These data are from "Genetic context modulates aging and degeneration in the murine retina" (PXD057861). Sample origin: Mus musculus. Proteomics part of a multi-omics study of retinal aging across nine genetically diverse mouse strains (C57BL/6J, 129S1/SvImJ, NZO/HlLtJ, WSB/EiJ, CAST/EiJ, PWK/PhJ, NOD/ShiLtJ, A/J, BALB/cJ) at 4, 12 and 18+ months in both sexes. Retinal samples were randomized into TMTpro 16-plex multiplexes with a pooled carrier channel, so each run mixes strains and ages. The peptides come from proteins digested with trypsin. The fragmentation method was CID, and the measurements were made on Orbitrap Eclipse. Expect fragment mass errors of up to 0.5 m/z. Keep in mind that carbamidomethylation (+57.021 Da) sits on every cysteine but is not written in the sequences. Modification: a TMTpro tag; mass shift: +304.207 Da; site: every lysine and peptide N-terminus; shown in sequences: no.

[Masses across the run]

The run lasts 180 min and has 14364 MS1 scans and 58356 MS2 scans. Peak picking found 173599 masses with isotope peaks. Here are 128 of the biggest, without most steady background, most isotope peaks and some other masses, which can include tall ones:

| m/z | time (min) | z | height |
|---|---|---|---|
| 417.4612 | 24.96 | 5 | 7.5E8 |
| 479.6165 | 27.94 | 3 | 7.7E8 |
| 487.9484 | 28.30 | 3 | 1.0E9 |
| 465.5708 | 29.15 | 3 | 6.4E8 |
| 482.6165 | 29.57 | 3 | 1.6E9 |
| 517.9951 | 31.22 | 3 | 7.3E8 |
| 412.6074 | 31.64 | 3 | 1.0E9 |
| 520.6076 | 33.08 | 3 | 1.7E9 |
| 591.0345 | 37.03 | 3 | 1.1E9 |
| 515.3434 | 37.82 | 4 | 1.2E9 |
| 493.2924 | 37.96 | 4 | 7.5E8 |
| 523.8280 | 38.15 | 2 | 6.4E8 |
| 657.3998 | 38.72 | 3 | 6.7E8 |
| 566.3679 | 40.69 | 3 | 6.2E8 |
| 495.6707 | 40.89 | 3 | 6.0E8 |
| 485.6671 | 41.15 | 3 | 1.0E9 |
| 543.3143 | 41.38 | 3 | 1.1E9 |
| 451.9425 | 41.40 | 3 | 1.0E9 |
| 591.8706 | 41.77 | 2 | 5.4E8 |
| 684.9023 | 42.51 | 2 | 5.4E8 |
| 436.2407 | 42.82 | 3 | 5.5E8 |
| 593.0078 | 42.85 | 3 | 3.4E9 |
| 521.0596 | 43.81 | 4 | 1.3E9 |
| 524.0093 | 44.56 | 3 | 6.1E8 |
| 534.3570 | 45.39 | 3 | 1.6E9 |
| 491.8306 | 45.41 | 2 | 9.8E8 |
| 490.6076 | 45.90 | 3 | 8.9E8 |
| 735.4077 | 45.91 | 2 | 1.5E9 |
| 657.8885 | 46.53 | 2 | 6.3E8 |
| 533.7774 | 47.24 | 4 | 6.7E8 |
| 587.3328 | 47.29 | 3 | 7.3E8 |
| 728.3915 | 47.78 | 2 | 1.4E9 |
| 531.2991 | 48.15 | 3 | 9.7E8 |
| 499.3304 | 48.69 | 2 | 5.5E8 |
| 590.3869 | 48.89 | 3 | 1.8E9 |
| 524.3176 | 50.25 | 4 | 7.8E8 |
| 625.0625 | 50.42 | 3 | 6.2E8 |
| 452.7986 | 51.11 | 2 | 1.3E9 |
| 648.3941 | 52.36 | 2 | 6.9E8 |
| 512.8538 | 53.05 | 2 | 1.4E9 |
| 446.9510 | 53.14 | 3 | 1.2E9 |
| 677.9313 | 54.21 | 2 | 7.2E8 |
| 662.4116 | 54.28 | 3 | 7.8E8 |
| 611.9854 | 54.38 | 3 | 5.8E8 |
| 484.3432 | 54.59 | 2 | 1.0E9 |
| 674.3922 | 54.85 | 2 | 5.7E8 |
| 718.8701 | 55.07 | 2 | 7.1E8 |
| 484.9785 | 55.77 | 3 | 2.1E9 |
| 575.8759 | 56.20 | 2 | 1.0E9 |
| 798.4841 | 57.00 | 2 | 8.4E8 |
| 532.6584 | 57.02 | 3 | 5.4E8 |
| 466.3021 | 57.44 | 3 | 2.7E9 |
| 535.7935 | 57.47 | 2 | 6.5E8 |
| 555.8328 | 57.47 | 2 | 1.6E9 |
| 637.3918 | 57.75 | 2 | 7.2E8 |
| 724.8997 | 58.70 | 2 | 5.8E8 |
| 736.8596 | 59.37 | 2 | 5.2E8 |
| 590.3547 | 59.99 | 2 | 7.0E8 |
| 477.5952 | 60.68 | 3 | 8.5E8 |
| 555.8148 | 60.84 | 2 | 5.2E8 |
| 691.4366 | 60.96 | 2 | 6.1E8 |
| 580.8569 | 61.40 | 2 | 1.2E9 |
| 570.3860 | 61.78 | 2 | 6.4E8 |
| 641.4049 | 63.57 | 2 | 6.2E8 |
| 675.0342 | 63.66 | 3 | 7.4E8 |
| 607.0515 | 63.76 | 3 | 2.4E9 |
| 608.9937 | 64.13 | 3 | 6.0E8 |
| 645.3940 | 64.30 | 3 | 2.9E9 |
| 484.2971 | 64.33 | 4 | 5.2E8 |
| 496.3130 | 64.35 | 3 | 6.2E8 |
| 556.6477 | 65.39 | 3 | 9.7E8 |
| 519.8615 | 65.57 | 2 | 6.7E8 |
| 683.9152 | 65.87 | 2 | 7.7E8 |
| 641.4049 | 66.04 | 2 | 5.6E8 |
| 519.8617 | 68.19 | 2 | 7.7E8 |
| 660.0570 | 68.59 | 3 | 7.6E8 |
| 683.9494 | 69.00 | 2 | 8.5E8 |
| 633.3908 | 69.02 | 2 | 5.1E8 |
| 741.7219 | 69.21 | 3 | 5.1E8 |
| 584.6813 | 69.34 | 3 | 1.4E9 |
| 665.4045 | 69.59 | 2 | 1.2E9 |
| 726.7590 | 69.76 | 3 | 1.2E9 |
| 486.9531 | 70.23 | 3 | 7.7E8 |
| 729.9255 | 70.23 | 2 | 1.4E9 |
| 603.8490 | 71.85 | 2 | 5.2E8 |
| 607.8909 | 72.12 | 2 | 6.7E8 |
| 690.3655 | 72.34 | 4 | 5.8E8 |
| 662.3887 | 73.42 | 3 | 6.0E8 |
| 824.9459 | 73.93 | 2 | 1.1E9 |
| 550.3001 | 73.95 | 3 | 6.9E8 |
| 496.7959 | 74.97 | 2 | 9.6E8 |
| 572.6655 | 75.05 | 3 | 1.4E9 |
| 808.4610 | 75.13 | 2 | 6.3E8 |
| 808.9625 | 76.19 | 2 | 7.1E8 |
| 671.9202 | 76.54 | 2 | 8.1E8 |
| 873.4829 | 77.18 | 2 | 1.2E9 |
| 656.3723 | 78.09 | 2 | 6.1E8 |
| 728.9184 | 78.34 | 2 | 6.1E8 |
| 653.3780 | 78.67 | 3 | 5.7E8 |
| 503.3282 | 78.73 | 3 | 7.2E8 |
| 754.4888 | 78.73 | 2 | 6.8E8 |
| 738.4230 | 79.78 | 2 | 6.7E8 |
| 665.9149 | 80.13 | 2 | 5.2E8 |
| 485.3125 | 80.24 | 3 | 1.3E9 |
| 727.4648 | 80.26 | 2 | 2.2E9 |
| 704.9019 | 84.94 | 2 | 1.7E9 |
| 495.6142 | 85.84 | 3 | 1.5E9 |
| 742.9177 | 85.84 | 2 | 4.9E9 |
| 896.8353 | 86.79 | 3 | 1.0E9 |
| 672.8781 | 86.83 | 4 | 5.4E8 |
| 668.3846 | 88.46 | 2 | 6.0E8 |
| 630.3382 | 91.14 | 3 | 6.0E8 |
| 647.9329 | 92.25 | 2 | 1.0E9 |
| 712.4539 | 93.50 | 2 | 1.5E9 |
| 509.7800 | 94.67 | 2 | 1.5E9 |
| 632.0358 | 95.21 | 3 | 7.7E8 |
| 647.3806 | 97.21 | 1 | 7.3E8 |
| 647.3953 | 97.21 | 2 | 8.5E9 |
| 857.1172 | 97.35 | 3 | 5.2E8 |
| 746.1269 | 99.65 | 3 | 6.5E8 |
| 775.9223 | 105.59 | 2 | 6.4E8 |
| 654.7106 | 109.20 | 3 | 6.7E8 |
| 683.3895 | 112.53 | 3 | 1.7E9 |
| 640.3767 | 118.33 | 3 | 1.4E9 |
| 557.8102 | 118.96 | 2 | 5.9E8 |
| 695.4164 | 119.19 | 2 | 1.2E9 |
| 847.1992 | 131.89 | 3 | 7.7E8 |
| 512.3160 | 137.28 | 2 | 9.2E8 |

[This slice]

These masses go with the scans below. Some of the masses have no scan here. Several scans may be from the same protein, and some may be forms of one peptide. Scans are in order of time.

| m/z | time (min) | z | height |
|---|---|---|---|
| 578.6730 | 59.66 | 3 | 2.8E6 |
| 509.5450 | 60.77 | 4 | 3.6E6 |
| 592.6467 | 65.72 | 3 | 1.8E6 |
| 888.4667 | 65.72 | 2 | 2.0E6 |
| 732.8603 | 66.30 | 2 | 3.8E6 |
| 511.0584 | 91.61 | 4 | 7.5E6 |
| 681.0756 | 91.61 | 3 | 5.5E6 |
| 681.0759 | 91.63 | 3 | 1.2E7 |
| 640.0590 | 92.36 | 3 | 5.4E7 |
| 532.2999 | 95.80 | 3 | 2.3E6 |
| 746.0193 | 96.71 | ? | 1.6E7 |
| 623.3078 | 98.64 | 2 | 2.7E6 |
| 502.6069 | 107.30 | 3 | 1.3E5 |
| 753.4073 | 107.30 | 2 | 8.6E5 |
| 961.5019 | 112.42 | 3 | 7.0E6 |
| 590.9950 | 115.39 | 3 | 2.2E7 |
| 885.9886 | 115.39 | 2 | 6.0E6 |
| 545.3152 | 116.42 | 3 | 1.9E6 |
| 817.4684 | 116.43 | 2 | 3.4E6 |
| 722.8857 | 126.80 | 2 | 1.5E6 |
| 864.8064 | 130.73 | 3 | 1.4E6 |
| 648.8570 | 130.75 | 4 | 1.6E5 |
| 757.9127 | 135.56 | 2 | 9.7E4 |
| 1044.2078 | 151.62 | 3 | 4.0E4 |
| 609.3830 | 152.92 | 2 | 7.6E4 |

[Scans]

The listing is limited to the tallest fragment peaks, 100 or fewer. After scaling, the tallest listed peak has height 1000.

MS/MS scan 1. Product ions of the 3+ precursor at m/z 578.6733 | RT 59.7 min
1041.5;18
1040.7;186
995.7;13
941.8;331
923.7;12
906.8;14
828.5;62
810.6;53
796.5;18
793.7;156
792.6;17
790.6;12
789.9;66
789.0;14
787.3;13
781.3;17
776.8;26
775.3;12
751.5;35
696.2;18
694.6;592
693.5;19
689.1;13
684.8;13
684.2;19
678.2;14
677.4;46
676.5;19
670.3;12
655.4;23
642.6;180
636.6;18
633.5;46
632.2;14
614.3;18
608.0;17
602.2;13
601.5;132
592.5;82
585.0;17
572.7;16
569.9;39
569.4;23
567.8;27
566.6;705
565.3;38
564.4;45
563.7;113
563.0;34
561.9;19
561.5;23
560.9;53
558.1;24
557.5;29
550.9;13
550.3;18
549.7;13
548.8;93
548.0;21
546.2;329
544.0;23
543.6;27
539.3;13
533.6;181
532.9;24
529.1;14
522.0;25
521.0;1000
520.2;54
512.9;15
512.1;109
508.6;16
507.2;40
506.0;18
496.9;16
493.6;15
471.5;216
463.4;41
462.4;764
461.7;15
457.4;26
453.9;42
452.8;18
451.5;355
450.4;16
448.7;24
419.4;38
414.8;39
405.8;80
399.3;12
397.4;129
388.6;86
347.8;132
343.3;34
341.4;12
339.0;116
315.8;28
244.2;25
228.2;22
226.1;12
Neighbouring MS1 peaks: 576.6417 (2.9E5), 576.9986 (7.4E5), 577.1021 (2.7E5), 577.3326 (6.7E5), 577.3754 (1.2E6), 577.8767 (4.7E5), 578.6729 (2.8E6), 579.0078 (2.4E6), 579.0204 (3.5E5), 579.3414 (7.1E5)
Ion assignments: 347.8: y3++; 397.4: y4++; 419.4: b1; 451.5: y1; 453.9: y5++; 462.4: b6-H2O++; 471.5: b6++; 512.1: b7-H2O++; 521.0: b7++; 533.6: b2; 566.6: y2; 592.5: y8-H2O++; 601.5: y8++; 642.6: b9++; 694.6: y3; 793.7: y4; 810.6: b5-H2O; 828.5: b5; 941.8: b6; 1040.7: b7; 1041.5: b7 13C
Candidates, best first:
#1 NNPPTIVQDK, 99%
Source protein: TOM1-like protein 2 (Tom1l2, Q5SRX1)

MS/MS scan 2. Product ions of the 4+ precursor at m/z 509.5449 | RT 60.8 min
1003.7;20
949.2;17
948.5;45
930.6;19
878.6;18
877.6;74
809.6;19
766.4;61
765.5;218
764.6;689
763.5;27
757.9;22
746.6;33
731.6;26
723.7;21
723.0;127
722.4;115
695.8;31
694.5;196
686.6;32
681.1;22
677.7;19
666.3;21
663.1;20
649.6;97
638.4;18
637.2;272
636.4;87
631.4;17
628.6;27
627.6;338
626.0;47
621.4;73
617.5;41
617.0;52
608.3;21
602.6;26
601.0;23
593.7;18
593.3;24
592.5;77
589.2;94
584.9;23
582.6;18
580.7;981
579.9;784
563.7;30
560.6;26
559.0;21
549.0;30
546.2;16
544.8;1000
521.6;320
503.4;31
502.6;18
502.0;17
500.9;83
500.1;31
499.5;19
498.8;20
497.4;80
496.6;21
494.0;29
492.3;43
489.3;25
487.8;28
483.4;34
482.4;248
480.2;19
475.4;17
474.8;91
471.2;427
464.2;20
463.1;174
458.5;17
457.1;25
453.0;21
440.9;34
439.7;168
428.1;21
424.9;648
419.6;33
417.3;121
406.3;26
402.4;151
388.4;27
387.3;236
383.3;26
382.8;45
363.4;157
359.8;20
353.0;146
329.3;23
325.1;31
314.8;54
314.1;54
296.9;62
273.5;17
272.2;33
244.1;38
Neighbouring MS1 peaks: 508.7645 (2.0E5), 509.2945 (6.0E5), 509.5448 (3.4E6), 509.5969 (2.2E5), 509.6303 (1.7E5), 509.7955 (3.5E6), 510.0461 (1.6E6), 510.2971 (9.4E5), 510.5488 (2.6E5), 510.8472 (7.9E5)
Ion assignments: 272.2: y2; 353.0: y3++; 363.4: y6+++; 387.3: y7+++; 402.4: y4++; 406.3: b1; 424.9: y8+++; 439.7: b6++; 463.1: y9+++; 471.2: y5++; 474.8: b7++; 482.4: y10+++; 521.6: b2; 544.8: y6++; 579.9: y7++; 589.2: b11+++; 592.5: b3; 593.3: b3 13C; 636.4: y8++; 649.6: b4; 722.4: y10++; 764.6: b5; 765.5: b5 13C; 877.6: b6; 878.6: b6 13C
Candidates, best first:
#1 TDAGDIAFHVKPR, 99%
Source protein: Grifin (Grifin, Q9D1U0)

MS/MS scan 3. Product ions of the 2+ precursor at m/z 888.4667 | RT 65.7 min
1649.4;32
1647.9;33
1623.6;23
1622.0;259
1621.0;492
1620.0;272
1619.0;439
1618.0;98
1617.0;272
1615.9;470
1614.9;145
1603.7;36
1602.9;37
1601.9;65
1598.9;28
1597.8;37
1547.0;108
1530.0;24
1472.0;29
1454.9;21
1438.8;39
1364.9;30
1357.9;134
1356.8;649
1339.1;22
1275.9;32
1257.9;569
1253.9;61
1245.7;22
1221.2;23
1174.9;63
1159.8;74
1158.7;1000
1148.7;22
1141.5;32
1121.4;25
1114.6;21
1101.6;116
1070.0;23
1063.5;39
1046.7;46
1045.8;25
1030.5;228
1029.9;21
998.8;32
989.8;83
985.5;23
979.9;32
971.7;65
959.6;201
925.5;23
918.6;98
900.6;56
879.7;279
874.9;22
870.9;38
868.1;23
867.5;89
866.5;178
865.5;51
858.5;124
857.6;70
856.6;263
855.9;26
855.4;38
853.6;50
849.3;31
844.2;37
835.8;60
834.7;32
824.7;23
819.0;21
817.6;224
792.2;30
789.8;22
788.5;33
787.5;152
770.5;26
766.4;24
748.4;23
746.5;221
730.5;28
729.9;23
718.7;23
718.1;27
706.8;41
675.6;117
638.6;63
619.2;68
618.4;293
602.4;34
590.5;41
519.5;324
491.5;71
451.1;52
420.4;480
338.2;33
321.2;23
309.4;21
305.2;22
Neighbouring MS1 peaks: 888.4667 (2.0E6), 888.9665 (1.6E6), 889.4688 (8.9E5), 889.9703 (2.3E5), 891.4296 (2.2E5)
Ion assignments: 321.2: y2-NH3; 338.2: y2; 420.4: b1; 491.5: a2; 519.5: b2; 590.5: a3; 602.4: y4; 618.4: b3; 675.6: b4; 730.5: y5; 746.5: b5; 770.5: y6-NH3; 787.5: y6; 788.5: y6 13C; 817.6: b6; 858.5: y7; 879.7: precursor-H2O++; 900.6: b7-H2O; 918.6: b7; 959.6: y8; 971.7: b8-H2O; 989.8: b8; 1030.5: y9; 1046.7: b9; 1101.6: y10; 1158.7: y11; 1159.8: y11 13C; 1257.9: y12; 1275.9: b11; 1356.8: y13; 1357.9: y13 13C; 1438.8: b12; 1601.9: b13; 1602.9: b13 13C
Candidates, best first:
#1 DVVGAATAGQTYYR, 99%
Source protein: Cyclic nucleotide-gated channel beta-1 (Cngb1, E1AZ71)

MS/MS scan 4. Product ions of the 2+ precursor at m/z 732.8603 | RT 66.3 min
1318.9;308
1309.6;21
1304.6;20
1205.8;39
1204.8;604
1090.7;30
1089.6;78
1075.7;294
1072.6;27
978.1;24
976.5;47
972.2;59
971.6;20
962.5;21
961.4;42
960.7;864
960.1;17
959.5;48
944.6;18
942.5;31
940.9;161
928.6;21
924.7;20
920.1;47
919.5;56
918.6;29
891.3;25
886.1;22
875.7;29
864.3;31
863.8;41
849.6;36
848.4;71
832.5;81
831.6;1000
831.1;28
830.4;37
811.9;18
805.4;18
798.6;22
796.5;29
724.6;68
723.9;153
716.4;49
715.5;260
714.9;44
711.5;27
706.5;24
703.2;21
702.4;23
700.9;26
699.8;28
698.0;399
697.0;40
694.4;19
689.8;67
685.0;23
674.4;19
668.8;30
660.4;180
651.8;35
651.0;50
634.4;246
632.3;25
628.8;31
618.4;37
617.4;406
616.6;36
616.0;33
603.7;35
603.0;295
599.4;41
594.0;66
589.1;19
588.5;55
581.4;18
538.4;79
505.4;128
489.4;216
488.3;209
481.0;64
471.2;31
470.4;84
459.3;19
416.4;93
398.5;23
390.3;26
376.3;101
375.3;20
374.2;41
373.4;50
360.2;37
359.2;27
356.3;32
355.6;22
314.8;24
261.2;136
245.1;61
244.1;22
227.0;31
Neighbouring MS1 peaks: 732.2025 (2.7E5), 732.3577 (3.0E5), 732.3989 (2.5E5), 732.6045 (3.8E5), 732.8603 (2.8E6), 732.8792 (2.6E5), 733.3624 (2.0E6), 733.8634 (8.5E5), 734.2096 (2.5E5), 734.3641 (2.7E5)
Ion assignments: 261.2: y2; 376.3: b1; 390.3: y3; 488.3: y4-NH3; 489.4: b2; 505.4: y4; 617.4: b3; 618.4: b3 13C; 634.4: y5; 715.5: b4-NH3; 723.9: precursor-H2O++; 830.4: y7-H2O; 831.6: b5; 832.5: b5 13C; 848.4: y7; 849.6: y7 13C; 959.5: y8-NH3; 960.7: b6; 976.5: y8; 1072.6: y9-NH3; 1075.7: b7; 1089.6: y9; 1090.7: y9 13C; 1204.8: b8; 1205.8: b8 13C; 1318.9: b9
Candidates, best first:
#1 ALQDVEDENQ, 99%
Source protein: 14-3-3 protein epsilon (Ywhae, P62259)

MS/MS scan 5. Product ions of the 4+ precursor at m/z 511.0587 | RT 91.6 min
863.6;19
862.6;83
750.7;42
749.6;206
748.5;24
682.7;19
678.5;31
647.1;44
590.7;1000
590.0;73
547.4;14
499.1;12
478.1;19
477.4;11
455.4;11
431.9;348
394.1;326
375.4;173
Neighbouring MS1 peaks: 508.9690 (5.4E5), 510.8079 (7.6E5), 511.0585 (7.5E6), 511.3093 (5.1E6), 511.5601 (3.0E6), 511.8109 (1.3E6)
Ion assignments: 375.4: b4++; 394.1: y8+++; 431.9: y9+++ or b5++; 590.7: y8++; 647.1: y9++; 678.5: b3; 749.6: b4; 750.7: b4 13C; 862.6: b5; 863.6: b5 13C
Candidates, best first:
#1 LEMALPQPVLHGK, 90%
Source protein: Cyclic nucleotide-gated channel beta-1 (Cngb1, E1AZ71)

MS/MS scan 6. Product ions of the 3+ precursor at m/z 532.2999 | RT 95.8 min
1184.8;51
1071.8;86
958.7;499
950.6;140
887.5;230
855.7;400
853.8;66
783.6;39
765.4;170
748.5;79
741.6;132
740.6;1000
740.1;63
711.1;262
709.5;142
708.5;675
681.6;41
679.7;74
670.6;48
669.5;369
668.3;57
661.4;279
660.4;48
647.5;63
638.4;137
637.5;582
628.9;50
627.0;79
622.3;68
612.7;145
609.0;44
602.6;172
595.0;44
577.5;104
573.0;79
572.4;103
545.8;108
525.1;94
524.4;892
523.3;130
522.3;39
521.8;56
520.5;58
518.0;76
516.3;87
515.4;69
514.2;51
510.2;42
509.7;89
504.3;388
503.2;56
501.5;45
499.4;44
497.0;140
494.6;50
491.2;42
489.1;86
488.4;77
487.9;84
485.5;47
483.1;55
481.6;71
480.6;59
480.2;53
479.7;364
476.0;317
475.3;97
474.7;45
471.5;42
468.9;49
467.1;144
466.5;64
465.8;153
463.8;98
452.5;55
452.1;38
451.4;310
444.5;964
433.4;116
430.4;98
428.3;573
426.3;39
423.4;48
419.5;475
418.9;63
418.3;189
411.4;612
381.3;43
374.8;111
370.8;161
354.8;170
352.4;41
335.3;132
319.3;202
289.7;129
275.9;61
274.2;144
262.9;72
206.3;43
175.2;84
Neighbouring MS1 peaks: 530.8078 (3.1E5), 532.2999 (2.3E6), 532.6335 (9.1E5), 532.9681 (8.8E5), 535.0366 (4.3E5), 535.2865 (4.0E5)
Ion assignments: 175.2: y1; 274.2: y2; 319.3: y5++; 354.8: y6++; 411.4: y3; 428.3: y7++; 444.5: b5++; 463.8: y8++; 479.7: b6++; 524.4: y4; 572.4: y10++; 637.5: y5; 638.4: y5 13C; 661.4: b9++; 669.5: b3; 670.6: b3 13C; 708.5: y6; 709.5: y6 13C; 711.1: b10++; 740.6: b4; 741.6: b4 13C; 855.7: y7; 887.5: b5; 958.7: b6; 1071.8: b7; 1184.8: b8
Candidates, best first:
#1 FCGAFAILHVR, 99%
Source protein: Glucose 1,6-bisphosphate synthase (Pgm2l1, Q8CAA7)

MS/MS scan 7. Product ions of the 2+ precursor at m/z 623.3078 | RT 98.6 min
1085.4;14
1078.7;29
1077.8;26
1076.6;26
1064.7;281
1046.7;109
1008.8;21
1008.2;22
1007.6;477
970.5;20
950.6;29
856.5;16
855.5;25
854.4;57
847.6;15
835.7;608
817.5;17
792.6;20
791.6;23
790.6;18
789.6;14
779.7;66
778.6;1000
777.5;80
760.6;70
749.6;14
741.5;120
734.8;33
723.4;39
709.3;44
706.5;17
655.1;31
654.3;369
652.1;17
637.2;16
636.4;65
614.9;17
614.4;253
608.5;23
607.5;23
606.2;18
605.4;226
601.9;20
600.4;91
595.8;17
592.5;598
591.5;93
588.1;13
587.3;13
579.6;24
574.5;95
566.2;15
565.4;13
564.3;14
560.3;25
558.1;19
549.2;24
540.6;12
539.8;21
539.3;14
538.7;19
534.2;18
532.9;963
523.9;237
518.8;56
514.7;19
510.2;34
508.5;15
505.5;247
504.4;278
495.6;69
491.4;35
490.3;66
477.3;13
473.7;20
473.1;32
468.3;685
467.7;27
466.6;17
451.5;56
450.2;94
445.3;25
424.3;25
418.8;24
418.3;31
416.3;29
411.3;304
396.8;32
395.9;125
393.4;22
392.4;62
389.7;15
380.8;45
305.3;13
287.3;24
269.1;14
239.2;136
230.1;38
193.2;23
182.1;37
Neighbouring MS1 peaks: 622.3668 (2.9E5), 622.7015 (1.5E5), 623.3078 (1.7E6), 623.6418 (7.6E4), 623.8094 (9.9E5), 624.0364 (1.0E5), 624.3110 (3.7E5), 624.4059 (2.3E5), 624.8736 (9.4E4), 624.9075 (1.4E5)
Ion assignments: 182.1: y1; 239.2: y2; 392.4: b1; 411.3: y4; 450.2: y5-H2O; 468.3: y5; 505.5: b2; 574.5: b3-H2O; 592.5: b3; 614.4: precursor-H2O++; 636.4: y6-H2O; 637.2: y6-H2O 13C; 654.3: y6; 723.4: y7-H2O; 741.5: y7; 760.6: b4-H2O; 778.6: b4; 779.7: b4 13C; 835.7: b5; 854.4: y8; 855.5: y8 13C; 950.6: b6; 1007.6: b7; 1046.7: b8-H2O; 1064.7: b8
Candidates, best first:
#1 SLSWGDGGY, 99%
Source protein: Grifin (Grifin, Q9D1U0)

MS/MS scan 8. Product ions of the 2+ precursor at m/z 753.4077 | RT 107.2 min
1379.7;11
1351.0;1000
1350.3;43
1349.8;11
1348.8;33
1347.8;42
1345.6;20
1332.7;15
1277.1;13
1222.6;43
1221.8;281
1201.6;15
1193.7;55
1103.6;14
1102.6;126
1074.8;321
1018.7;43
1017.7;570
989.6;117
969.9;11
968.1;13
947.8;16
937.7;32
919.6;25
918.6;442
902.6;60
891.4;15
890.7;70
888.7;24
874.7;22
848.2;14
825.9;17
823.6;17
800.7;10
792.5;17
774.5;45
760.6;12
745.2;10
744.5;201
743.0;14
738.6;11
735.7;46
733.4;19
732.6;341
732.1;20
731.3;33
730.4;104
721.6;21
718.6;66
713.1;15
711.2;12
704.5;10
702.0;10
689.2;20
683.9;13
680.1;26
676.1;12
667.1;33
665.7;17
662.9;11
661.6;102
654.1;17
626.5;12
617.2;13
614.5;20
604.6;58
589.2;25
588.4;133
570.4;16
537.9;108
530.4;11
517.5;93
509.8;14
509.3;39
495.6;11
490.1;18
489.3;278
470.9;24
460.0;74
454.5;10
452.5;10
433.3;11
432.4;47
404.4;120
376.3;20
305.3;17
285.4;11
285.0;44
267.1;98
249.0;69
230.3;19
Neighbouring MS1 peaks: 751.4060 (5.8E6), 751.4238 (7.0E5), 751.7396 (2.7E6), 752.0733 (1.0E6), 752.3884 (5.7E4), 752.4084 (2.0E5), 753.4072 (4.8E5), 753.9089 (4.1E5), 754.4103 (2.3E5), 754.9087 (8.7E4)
Ion assignments: 404.4: b1; 432.4: y3; 433.3: y3 13C; 489.3: y4; 517.5: b2; 588.4: y5; 604.6: b3; 661.6: b4; 732.6: b5; 733.4: b5 13C; 744.5: precursor-H2O++; 774.5: y6; 890.7: a6; 902.6: y8; 918.6: b6; 919.6: b6 13C; 989.6: y9; 1017.7: b7; 1018.7: b7 13C; 1074.8: b8; 1102.6: y10; 1103.6: y10 13C; 1221.8: b9; 1222.6: b9 13C; 1351.0: b10
Candidates, best first:
#1 VLSGAWVGFEH, 99%
Source protein: Beta-crystallin A4 (Cryba4, Q9JJV0)

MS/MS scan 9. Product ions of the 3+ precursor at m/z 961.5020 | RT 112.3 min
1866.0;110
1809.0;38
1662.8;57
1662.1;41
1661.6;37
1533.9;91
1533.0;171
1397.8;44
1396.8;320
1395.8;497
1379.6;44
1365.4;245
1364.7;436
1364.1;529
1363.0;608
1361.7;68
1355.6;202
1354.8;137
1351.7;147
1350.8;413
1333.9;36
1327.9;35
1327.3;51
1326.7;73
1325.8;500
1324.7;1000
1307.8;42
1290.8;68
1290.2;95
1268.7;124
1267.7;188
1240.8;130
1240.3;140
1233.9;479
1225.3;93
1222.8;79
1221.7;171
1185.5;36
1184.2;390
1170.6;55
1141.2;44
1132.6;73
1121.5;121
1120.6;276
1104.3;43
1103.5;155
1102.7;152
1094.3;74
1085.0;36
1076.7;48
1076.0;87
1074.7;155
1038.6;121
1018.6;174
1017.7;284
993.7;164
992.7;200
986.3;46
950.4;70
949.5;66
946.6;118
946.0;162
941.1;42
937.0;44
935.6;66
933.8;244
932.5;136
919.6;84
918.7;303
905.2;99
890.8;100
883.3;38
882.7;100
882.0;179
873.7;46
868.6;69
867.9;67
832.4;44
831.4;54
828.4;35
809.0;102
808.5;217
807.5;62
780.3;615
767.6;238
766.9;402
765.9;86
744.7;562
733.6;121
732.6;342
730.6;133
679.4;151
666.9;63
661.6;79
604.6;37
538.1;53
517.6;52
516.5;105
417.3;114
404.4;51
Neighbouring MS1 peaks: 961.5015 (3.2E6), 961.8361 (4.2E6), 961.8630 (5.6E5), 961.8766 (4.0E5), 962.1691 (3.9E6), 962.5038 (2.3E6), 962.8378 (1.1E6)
Against scan 8, the neutral mass is about 1376.68 Da heavier. Recurring here: that scan's b4, b5, b6, b7, b8, b9 and b10. Shifted by that mass: scan 8's y3 to 1809.0 (y15 here), y4 to 1866.0 (y16 here).
Ion assignments: 417.3: y3; 516.5: y4; 661.6: b4; 679.4: y5; 732.6: b5; 733.6: b5 13C; 744.7: b11++; 766.9: y13++; 780.3: b12++; 807.5: y6; 808.5: b13++; 831.4: y14++; 882.0: b14++; 905.2: y15++; 918.7: b6; 919.6: b6 13C; 933.8: y16++; 935.6: y7; 937.0: b15-H2O++; 946.0: b15++; 992.7: y8; 1017.7: b7; 1018.6: b7 13C; 1038.6: b17++; 1074.7: b8; 1076.0: y18++; 1102.7: b18++ or y19-H2O++; 1120.6: y9; 1121.5: y9 13C; 1184.2: b19++; 1221.7: b9; 1222.8: b9 13C; 1233.9: b20++; 1240.3: y22++; 1267.7: y10; 1268.7: y10 13C; 1290.2: b21++; 1324.7: y11; 1325.8: y11 13C; 1350.8: b10; 1351.7: b10 13C; 1354.8: b22++; 1395.8: y12; 1396.8: y12 13C; 1533.0: y13; 1533.9: y13 13C; 1809.0: y15; 1866.0: y16
Candidates, best first:
#1 VLSGAWVGFEHAGFQGQQYVLER, 99%
Source protein: Beta-crystallin A4 (Cryba4, Q9JJV0)

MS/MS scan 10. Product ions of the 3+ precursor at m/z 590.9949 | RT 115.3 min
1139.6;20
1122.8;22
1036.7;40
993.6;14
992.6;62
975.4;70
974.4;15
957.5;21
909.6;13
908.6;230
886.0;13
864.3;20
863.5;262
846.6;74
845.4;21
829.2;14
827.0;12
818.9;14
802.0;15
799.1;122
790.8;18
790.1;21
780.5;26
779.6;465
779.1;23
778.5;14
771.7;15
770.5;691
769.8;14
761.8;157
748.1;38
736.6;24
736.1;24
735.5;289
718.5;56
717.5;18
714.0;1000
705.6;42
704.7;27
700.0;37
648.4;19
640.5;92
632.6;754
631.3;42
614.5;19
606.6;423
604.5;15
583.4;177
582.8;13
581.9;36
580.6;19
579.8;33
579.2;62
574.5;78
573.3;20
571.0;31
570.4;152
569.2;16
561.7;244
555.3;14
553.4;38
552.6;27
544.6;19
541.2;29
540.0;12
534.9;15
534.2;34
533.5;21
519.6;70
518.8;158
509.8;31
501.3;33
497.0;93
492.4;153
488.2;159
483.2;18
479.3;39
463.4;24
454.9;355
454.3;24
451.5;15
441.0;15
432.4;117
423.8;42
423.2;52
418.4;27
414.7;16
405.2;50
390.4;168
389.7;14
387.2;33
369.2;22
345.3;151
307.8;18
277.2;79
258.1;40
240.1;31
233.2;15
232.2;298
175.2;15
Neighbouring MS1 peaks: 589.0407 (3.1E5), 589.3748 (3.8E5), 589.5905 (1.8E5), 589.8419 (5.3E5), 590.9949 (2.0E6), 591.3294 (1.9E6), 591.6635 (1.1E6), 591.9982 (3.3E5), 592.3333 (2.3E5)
Ion assignments: 232.2: y2; 345.3: y3; 390.4: a1; 418.4: b1; 432.4: y7++; 454.9: b5++; 492.4: y4; 497.0: y8++; 518.8: b6++; 570.4: y9++; 583.4: b7++; 606.6: y5; 632.6: b3; 640.5: b8++; 714.0: b9++; 718.5: y6-NH3; 735.5: y6; 761.8: b10-H2O++; 770.5: b10++; 779.6: b4; 780.5: b4 13C; 799.1: b11++; 846.6: y7-NH3; 863.5: y7; 864.3: y7 13C; 908.6: b5; 909.6: b5 13C; 992.6: y8; 993.6: y8 13C; 1036.7: b6; 1139.6: y9
Candidates, best first:
#1 LTIFEQENFLGR, 99%
Source protein: Beta-crystallin A4 (Cryba4, Q9JJV0)

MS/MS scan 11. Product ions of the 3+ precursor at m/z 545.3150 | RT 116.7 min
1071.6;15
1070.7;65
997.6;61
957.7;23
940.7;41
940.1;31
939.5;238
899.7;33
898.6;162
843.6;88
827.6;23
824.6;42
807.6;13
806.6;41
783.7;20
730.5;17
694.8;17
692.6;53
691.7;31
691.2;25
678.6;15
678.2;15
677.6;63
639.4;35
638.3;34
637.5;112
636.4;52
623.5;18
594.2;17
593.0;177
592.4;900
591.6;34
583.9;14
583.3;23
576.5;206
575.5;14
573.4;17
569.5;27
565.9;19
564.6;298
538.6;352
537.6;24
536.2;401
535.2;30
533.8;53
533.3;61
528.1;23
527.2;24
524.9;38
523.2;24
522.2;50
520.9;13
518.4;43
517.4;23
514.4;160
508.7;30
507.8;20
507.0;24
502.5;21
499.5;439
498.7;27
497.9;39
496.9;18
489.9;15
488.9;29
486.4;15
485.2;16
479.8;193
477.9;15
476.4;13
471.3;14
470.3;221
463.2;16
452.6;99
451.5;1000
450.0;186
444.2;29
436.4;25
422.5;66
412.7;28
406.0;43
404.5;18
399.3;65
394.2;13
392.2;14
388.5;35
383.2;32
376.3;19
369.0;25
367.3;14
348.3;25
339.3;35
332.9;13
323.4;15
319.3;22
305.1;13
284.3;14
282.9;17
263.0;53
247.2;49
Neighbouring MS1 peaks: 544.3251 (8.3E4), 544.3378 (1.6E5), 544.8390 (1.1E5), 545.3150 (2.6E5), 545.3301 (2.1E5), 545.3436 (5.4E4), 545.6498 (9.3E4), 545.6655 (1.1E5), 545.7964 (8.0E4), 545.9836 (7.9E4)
Ion assignments: 406.0: y4++; 451.5: y1; 452.6: y1 13C; 470.3: b5++ or y5-H2O++; 536.2: y6++ or b6++; 564.6: y2; 592.4: b7++; 824.6: b4; 939.5: b5; 957.7: y5
Candidates, best first:
#1 QMIFDMLK, 99%
Source protein: Cyclic nucleotide-gated channel beta-1 (Cngb1, E1AZ71)

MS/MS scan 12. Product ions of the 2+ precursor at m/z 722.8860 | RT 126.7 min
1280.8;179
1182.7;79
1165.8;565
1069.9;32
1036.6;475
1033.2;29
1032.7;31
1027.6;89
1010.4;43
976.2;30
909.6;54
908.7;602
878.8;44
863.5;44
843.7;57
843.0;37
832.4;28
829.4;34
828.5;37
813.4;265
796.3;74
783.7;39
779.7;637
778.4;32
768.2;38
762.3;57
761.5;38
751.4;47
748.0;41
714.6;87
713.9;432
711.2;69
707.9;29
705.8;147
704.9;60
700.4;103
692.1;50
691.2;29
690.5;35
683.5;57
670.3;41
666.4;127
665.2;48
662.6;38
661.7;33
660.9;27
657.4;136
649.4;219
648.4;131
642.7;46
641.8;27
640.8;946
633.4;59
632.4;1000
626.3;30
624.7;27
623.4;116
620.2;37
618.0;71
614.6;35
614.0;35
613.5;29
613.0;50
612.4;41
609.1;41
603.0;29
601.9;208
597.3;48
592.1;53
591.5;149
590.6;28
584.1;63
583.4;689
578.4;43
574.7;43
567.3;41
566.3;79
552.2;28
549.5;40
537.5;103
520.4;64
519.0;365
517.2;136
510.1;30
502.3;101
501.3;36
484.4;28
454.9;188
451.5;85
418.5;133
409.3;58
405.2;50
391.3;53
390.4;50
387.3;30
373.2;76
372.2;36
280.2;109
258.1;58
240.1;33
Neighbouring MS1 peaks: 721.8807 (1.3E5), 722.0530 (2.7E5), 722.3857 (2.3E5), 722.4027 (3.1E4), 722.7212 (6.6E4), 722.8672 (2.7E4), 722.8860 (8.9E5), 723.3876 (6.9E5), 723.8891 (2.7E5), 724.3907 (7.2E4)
Against scan 10, the neutral mass is about 326.21 Da lighter. Recurring here: that scan's b1, b3, b4, b5 and b6. Shifted by that mass: scan 10's y5 to 280.2 (y2 here), y6 to 409.3 (y3 here), y7 to 537.5 (y4 here), y8 to 666.4 (y5 here), y9 to 813.4 (y6 here).
Ion assignments: 280.2: y2; 390.4: a1; 391.3: y3-H2O; 409.3: y3; 418.5: b1; 537.5: y4; 614.6: b3-H2O; 632.4: b3; 633.4: b3 13C; 648.4: y5-H2O; 649.4: y5-NH3; 666.4: y5; 713.9: precursor-H2O++; 779.7: b4; 813.4: y6; 908.7: b5; 1027.6: y8; 1036.6: b6; 1165.8: b7
Candidates, best first:
#1 LTIFEQENF, 99%
Source protein: Beta-crystallin A4 (Cryba4, Q9JJV0)

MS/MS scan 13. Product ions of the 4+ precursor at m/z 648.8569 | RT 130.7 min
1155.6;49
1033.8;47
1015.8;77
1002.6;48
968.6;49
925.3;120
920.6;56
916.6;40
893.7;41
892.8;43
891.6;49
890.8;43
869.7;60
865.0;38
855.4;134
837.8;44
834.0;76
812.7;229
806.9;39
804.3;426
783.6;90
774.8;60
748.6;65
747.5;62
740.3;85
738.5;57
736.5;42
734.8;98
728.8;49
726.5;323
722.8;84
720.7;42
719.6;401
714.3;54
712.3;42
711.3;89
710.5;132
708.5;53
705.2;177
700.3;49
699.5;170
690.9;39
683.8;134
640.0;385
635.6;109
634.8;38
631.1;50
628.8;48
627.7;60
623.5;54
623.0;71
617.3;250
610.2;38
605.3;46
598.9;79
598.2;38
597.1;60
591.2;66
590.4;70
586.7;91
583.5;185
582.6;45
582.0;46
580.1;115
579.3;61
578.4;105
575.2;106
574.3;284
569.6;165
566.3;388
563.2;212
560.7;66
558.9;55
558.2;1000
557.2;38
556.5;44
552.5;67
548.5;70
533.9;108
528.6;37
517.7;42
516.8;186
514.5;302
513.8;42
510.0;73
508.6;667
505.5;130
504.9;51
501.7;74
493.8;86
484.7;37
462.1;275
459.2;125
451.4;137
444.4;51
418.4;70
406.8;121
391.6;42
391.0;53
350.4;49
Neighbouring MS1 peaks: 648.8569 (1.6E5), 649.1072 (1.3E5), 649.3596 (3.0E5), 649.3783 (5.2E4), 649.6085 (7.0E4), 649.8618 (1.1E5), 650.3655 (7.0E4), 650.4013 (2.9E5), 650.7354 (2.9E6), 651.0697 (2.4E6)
Ion assignments: 418.4: b1; 462.1: y4; 514.5: b7++; 558.2: a3; 563.2: y5; 699.5: b4; 700.3: b4 13C; 710.5: y12-H2O++; 719.6: y12++; 726.5: y6; 783.6: y13++; 804.3: b12-H2O++; 812.7: b5; 855.4: y7; 925.3: b14-H2O++; 968.6: y8; 1155.6: b8
Candidates, best first:
#1 IPALLNTQPMLQLEYTATDR, 99%
Source protein: Fatty acid synthase (Fasn, P19096)

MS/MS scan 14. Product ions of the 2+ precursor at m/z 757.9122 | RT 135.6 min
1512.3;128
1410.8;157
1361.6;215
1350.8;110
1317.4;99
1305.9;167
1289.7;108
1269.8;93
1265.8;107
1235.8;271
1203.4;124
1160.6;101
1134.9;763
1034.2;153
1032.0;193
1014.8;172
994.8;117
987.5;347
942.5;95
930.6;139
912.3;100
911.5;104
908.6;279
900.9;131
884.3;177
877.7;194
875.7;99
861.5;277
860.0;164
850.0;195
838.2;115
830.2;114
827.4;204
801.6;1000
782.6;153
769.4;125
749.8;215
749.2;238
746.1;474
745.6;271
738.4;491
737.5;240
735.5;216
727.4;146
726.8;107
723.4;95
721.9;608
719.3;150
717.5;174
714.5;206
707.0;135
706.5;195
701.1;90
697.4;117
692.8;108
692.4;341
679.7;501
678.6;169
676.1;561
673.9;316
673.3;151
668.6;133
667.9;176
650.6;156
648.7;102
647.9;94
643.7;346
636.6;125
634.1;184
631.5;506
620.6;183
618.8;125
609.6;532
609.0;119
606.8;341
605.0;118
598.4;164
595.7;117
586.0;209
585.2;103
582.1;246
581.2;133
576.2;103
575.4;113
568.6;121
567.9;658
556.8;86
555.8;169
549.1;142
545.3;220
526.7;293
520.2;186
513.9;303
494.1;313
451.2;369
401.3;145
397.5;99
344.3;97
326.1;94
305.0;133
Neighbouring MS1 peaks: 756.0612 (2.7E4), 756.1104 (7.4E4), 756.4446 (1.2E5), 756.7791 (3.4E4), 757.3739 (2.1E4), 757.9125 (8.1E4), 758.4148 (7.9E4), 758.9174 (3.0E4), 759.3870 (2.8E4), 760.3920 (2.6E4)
Ion assignments: 585.2: y5; 631.5: b3; 749.2: precursor-H2O++; 801.6: b5; 827.4: y7; 930.6: b6; 1134.9: b8; 1235.8: b9
Candidates, best first:
#1 NVLGIEGFTNF, 99%
Source protein: 1-phosphatidylinositol 4,5-bisphosphate phosphodiesterase eta-1 (Plch1, Q4KWH5)

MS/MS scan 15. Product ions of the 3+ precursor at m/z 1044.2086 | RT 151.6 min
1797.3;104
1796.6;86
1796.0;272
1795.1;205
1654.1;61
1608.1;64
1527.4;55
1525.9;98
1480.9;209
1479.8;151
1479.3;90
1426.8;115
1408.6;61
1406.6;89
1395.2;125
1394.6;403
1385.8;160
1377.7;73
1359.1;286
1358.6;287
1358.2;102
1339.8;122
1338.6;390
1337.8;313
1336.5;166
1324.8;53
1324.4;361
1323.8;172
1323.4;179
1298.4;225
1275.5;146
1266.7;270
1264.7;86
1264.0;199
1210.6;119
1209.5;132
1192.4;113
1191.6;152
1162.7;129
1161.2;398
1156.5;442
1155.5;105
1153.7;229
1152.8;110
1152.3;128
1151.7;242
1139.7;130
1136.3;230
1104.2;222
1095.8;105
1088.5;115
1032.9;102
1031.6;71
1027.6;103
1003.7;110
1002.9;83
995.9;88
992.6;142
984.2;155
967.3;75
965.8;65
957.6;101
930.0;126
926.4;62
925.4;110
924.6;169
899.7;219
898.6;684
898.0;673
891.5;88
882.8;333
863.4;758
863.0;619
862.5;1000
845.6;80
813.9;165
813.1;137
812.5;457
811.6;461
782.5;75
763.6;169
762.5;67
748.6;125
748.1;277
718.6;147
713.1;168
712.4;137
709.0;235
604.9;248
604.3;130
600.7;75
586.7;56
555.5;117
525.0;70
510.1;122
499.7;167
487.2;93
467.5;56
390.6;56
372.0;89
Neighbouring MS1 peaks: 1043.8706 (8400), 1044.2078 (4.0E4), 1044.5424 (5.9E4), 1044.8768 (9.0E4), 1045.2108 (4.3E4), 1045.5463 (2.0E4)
Ion assignments: 487.2: y4; 604.3: b3; 811.6: y7; 845.6: y16-H2O++; 862.5: b13++; 898.0: b14++; 924.6: y8; 925.4: y8 13C; 1002.9: b16++; 1104.2: b18++; 1151.7: b19-H2O++; 1209.5: b20++; 1336.5: y12; 1358.6: b23++; 1795.1: b14; 1796.0: b14 13C
Candidates, best first:
#1 LSVPTYGLQCTQAAPLDSIPNLAAYY, 90%
Source protein: Fatty acid synthase (Fasn, P19096)

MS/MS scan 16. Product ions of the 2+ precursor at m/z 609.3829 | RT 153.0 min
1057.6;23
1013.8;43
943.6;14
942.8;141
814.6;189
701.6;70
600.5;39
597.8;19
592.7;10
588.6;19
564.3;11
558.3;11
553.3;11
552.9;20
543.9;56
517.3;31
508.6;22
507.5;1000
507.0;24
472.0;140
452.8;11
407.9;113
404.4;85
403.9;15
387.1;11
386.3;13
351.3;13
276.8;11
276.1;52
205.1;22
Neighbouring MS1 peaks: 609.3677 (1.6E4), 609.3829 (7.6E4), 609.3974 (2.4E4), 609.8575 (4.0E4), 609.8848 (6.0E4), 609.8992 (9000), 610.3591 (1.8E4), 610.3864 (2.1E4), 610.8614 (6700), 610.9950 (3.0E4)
Ion assignments: 205.1: y1; 276.1: y2; 404.4: b1; 600.5: precursor-H2O++; 814.6: y7 or b5; 942.8: b6; 943.6: b6 13C; 1013.8: b7
Candidates, best first:
#1 VLALIQAW, 98%
Source protein: TOM1-like protein 2 (Tom1l2, Q5SRX1)

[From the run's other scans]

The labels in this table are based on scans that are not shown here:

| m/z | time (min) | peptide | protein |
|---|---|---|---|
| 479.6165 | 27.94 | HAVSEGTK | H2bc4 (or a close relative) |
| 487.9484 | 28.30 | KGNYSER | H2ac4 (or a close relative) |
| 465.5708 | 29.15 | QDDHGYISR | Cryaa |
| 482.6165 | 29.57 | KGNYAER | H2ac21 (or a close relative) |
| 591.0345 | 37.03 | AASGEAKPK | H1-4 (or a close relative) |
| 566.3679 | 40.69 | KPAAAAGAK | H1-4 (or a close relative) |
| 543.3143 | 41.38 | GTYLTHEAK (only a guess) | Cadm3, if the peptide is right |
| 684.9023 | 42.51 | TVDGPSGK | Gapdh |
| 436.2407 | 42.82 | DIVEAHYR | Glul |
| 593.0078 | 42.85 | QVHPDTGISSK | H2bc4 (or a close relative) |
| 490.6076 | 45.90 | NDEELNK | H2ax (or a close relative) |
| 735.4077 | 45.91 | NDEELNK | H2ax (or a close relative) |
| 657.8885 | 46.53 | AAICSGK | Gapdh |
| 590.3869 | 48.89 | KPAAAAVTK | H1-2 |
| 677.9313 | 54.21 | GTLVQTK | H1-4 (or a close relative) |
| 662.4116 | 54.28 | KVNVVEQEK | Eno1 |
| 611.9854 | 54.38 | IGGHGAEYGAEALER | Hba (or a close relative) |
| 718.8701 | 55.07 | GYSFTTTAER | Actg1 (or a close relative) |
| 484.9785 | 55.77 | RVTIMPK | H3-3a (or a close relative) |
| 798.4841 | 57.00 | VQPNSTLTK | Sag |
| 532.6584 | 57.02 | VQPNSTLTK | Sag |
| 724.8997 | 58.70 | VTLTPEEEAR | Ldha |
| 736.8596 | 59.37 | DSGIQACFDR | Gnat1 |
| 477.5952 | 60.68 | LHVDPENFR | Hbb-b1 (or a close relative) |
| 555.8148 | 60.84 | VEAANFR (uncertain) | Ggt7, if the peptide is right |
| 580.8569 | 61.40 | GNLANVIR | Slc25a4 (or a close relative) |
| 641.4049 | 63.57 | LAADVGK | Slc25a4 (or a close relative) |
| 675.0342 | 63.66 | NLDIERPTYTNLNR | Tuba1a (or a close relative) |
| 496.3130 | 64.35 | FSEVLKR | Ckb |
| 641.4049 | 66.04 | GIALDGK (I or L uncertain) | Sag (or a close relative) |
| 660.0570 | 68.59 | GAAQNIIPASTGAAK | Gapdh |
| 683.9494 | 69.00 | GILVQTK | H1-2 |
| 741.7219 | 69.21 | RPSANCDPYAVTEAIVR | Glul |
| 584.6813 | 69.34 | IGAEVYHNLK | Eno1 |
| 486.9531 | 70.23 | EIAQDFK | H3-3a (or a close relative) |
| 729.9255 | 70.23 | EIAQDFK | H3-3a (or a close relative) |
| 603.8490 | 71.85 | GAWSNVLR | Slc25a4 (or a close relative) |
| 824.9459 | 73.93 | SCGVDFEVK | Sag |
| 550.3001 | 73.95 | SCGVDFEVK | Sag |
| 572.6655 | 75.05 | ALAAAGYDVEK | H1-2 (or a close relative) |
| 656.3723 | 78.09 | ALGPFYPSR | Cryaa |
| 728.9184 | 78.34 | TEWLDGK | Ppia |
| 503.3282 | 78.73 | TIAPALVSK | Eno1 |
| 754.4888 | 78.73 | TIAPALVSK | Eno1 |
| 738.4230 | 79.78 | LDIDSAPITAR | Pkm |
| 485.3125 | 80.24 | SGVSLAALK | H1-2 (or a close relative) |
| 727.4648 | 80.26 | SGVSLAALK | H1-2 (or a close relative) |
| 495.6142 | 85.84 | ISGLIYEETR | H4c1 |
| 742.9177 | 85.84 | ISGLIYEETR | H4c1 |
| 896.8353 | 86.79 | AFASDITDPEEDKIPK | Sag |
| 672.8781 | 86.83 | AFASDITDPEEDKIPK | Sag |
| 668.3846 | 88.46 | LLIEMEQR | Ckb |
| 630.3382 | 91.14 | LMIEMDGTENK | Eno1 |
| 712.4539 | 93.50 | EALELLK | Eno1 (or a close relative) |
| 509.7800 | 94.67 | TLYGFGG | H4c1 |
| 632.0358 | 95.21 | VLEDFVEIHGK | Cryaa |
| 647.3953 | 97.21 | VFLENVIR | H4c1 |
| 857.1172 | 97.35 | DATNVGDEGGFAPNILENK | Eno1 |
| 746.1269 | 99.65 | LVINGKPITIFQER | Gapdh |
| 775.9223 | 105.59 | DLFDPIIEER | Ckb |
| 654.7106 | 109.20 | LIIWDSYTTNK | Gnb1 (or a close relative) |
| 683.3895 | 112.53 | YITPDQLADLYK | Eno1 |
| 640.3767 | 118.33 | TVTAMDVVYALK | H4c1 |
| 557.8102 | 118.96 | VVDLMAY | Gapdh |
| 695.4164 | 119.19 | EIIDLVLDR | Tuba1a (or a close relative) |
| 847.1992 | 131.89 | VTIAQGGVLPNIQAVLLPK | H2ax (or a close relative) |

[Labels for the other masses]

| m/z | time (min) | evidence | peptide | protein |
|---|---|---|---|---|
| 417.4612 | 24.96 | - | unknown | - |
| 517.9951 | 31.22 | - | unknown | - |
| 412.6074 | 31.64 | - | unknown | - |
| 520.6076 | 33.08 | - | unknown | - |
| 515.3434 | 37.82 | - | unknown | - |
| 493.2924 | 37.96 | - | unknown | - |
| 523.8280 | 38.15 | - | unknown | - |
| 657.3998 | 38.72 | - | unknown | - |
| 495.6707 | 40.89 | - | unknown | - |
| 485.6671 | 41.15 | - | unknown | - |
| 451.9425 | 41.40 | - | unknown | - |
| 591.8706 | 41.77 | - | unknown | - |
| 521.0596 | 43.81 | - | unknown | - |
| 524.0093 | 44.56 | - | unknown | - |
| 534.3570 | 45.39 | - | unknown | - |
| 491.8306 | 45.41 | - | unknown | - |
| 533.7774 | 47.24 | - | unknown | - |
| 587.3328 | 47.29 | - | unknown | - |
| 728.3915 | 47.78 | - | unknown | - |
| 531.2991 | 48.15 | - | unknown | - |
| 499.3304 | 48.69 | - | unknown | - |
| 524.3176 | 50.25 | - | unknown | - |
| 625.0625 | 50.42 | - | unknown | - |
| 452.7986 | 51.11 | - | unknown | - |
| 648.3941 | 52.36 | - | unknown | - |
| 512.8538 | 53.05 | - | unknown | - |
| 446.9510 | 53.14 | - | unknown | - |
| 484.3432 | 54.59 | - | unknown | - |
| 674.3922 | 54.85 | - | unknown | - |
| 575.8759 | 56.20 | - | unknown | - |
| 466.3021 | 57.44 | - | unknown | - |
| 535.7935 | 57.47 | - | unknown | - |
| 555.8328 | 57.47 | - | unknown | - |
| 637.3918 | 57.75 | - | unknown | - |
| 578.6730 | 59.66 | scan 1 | NNPPTIVQDK | Tom1l2 |
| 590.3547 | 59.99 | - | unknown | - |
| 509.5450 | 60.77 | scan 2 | TDAGDIAFHVKPR | Grifin |
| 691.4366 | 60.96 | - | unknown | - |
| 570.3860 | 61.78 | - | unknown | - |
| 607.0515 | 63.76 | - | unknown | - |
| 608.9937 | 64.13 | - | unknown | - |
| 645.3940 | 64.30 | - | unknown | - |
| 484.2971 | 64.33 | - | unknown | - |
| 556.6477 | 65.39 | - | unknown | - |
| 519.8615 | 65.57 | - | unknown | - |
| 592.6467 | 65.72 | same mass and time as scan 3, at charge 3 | DVVGAATAGQTYYR | Cngb1 |
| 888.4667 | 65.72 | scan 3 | DVVGAATAGQTYYR | Cngb1 |
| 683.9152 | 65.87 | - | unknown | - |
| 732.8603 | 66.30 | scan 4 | ALQDVEDENQ | Ywhae |
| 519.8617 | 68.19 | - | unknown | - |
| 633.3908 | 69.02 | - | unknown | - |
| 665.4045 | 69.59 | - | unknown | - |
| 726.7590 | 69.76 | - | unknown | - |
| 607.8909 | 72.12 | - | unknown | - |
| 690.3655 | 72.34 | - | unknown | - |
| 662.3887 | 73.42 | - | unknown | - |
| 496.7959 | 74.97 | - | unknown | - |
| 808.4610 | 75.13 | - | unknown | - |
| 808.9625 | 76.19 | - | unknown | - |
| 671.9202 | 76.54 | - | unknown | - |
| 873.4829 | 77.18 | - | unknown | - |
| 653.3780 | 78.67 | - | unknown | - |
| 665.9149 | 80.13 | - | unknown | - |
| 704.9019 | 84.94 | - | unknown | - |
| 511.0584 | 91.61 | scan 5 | LEMALPQPVLHGK | Cngb1 |
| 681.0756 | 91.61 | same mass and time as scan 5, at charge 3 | LEMALPQPVLHGK | Cngb1 |
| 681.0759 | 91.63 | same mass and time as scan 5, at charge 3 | LEMALPQPVLHGK | Cngb1 |
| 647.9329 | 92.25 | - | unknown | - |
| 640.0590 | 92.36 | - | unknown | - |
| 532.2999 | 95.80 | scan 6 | FCGAFAILHVR | Pgm2l1 |
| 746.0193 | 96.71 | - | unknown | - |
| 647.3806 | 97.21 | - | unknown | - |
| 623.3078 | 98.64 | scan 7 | SLSWGDGGY | Grifin |
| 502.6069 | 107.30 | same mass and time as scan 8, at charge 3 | VLSGAWVGFEH | Cryba4 |
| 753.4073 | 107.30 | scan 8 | VLSGAWVGFEH | Cryba4 |
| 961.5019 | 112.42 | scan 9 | VLSGAWVGFEHAGFQGQQYVLER | Cryba4 |
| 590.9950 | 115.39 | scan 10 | LTIFEQENFLGR | Cryba4 |
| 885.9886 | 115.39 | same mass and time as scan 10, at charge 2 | LTIFEQENFLGR | Cryba4 |
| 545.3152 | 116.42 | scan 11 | QMIFDMLK | Cngb1 |
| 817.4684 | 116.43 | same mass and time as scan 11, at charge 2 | QMIFDMLK | Cngb1 |
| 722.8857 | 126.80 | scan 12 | LTIFEQENF | Cryba4 |
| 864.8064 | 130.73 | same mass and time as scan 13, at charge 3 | IPALLNTQPMLQLEYTATDR | Fasn |
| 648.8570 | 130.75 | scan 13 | IPALLNTQPMLQLEYTATDR | Fasn |
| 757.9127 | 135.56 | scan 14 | NVLGIEGFTNF | Plch1 |
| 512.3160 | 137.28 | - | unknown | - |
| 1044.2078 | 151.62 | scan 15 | LSVPTYGLQCTQAAPLDSIPNLAAYY | Fasn |
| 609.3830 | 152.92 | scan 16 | VLALIQAW | Tom1l2 |

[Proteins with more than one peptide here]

- Scans 1 and 16: 2 peptides of TOM1-like protein 2 (Tom1l2, Q5SRX1). These scans cover residues 107-124 of its 507 residues.
- Scans 2 and 7: 2 peptides of Grifin (Grifin, Q9D1U0). These scans cover residues 38-50 and 136-144 of its 144 residues.
- Scans 3, 5 and 11: 3 peptides of Cyclic nucleotide-gated channel beta-1 (Cngb1, E1AZ71). These scans cover residues 290-302, 957-970 and 1045-1052 of its 1325 residues.
- Scans 8, 9, 10 and 12: 4 peptides of Beta-crystallin A4 (Cryba4, Q9JJV0). These scans cover residues 49-71 and 107-118 of its 196 residues.
- Scans 13 and 15: 2 peptides of Fatty acid synthase (Fasn, P19096). These scans cover residues 1251-1270 and 2257-2282 of its 2504 residues.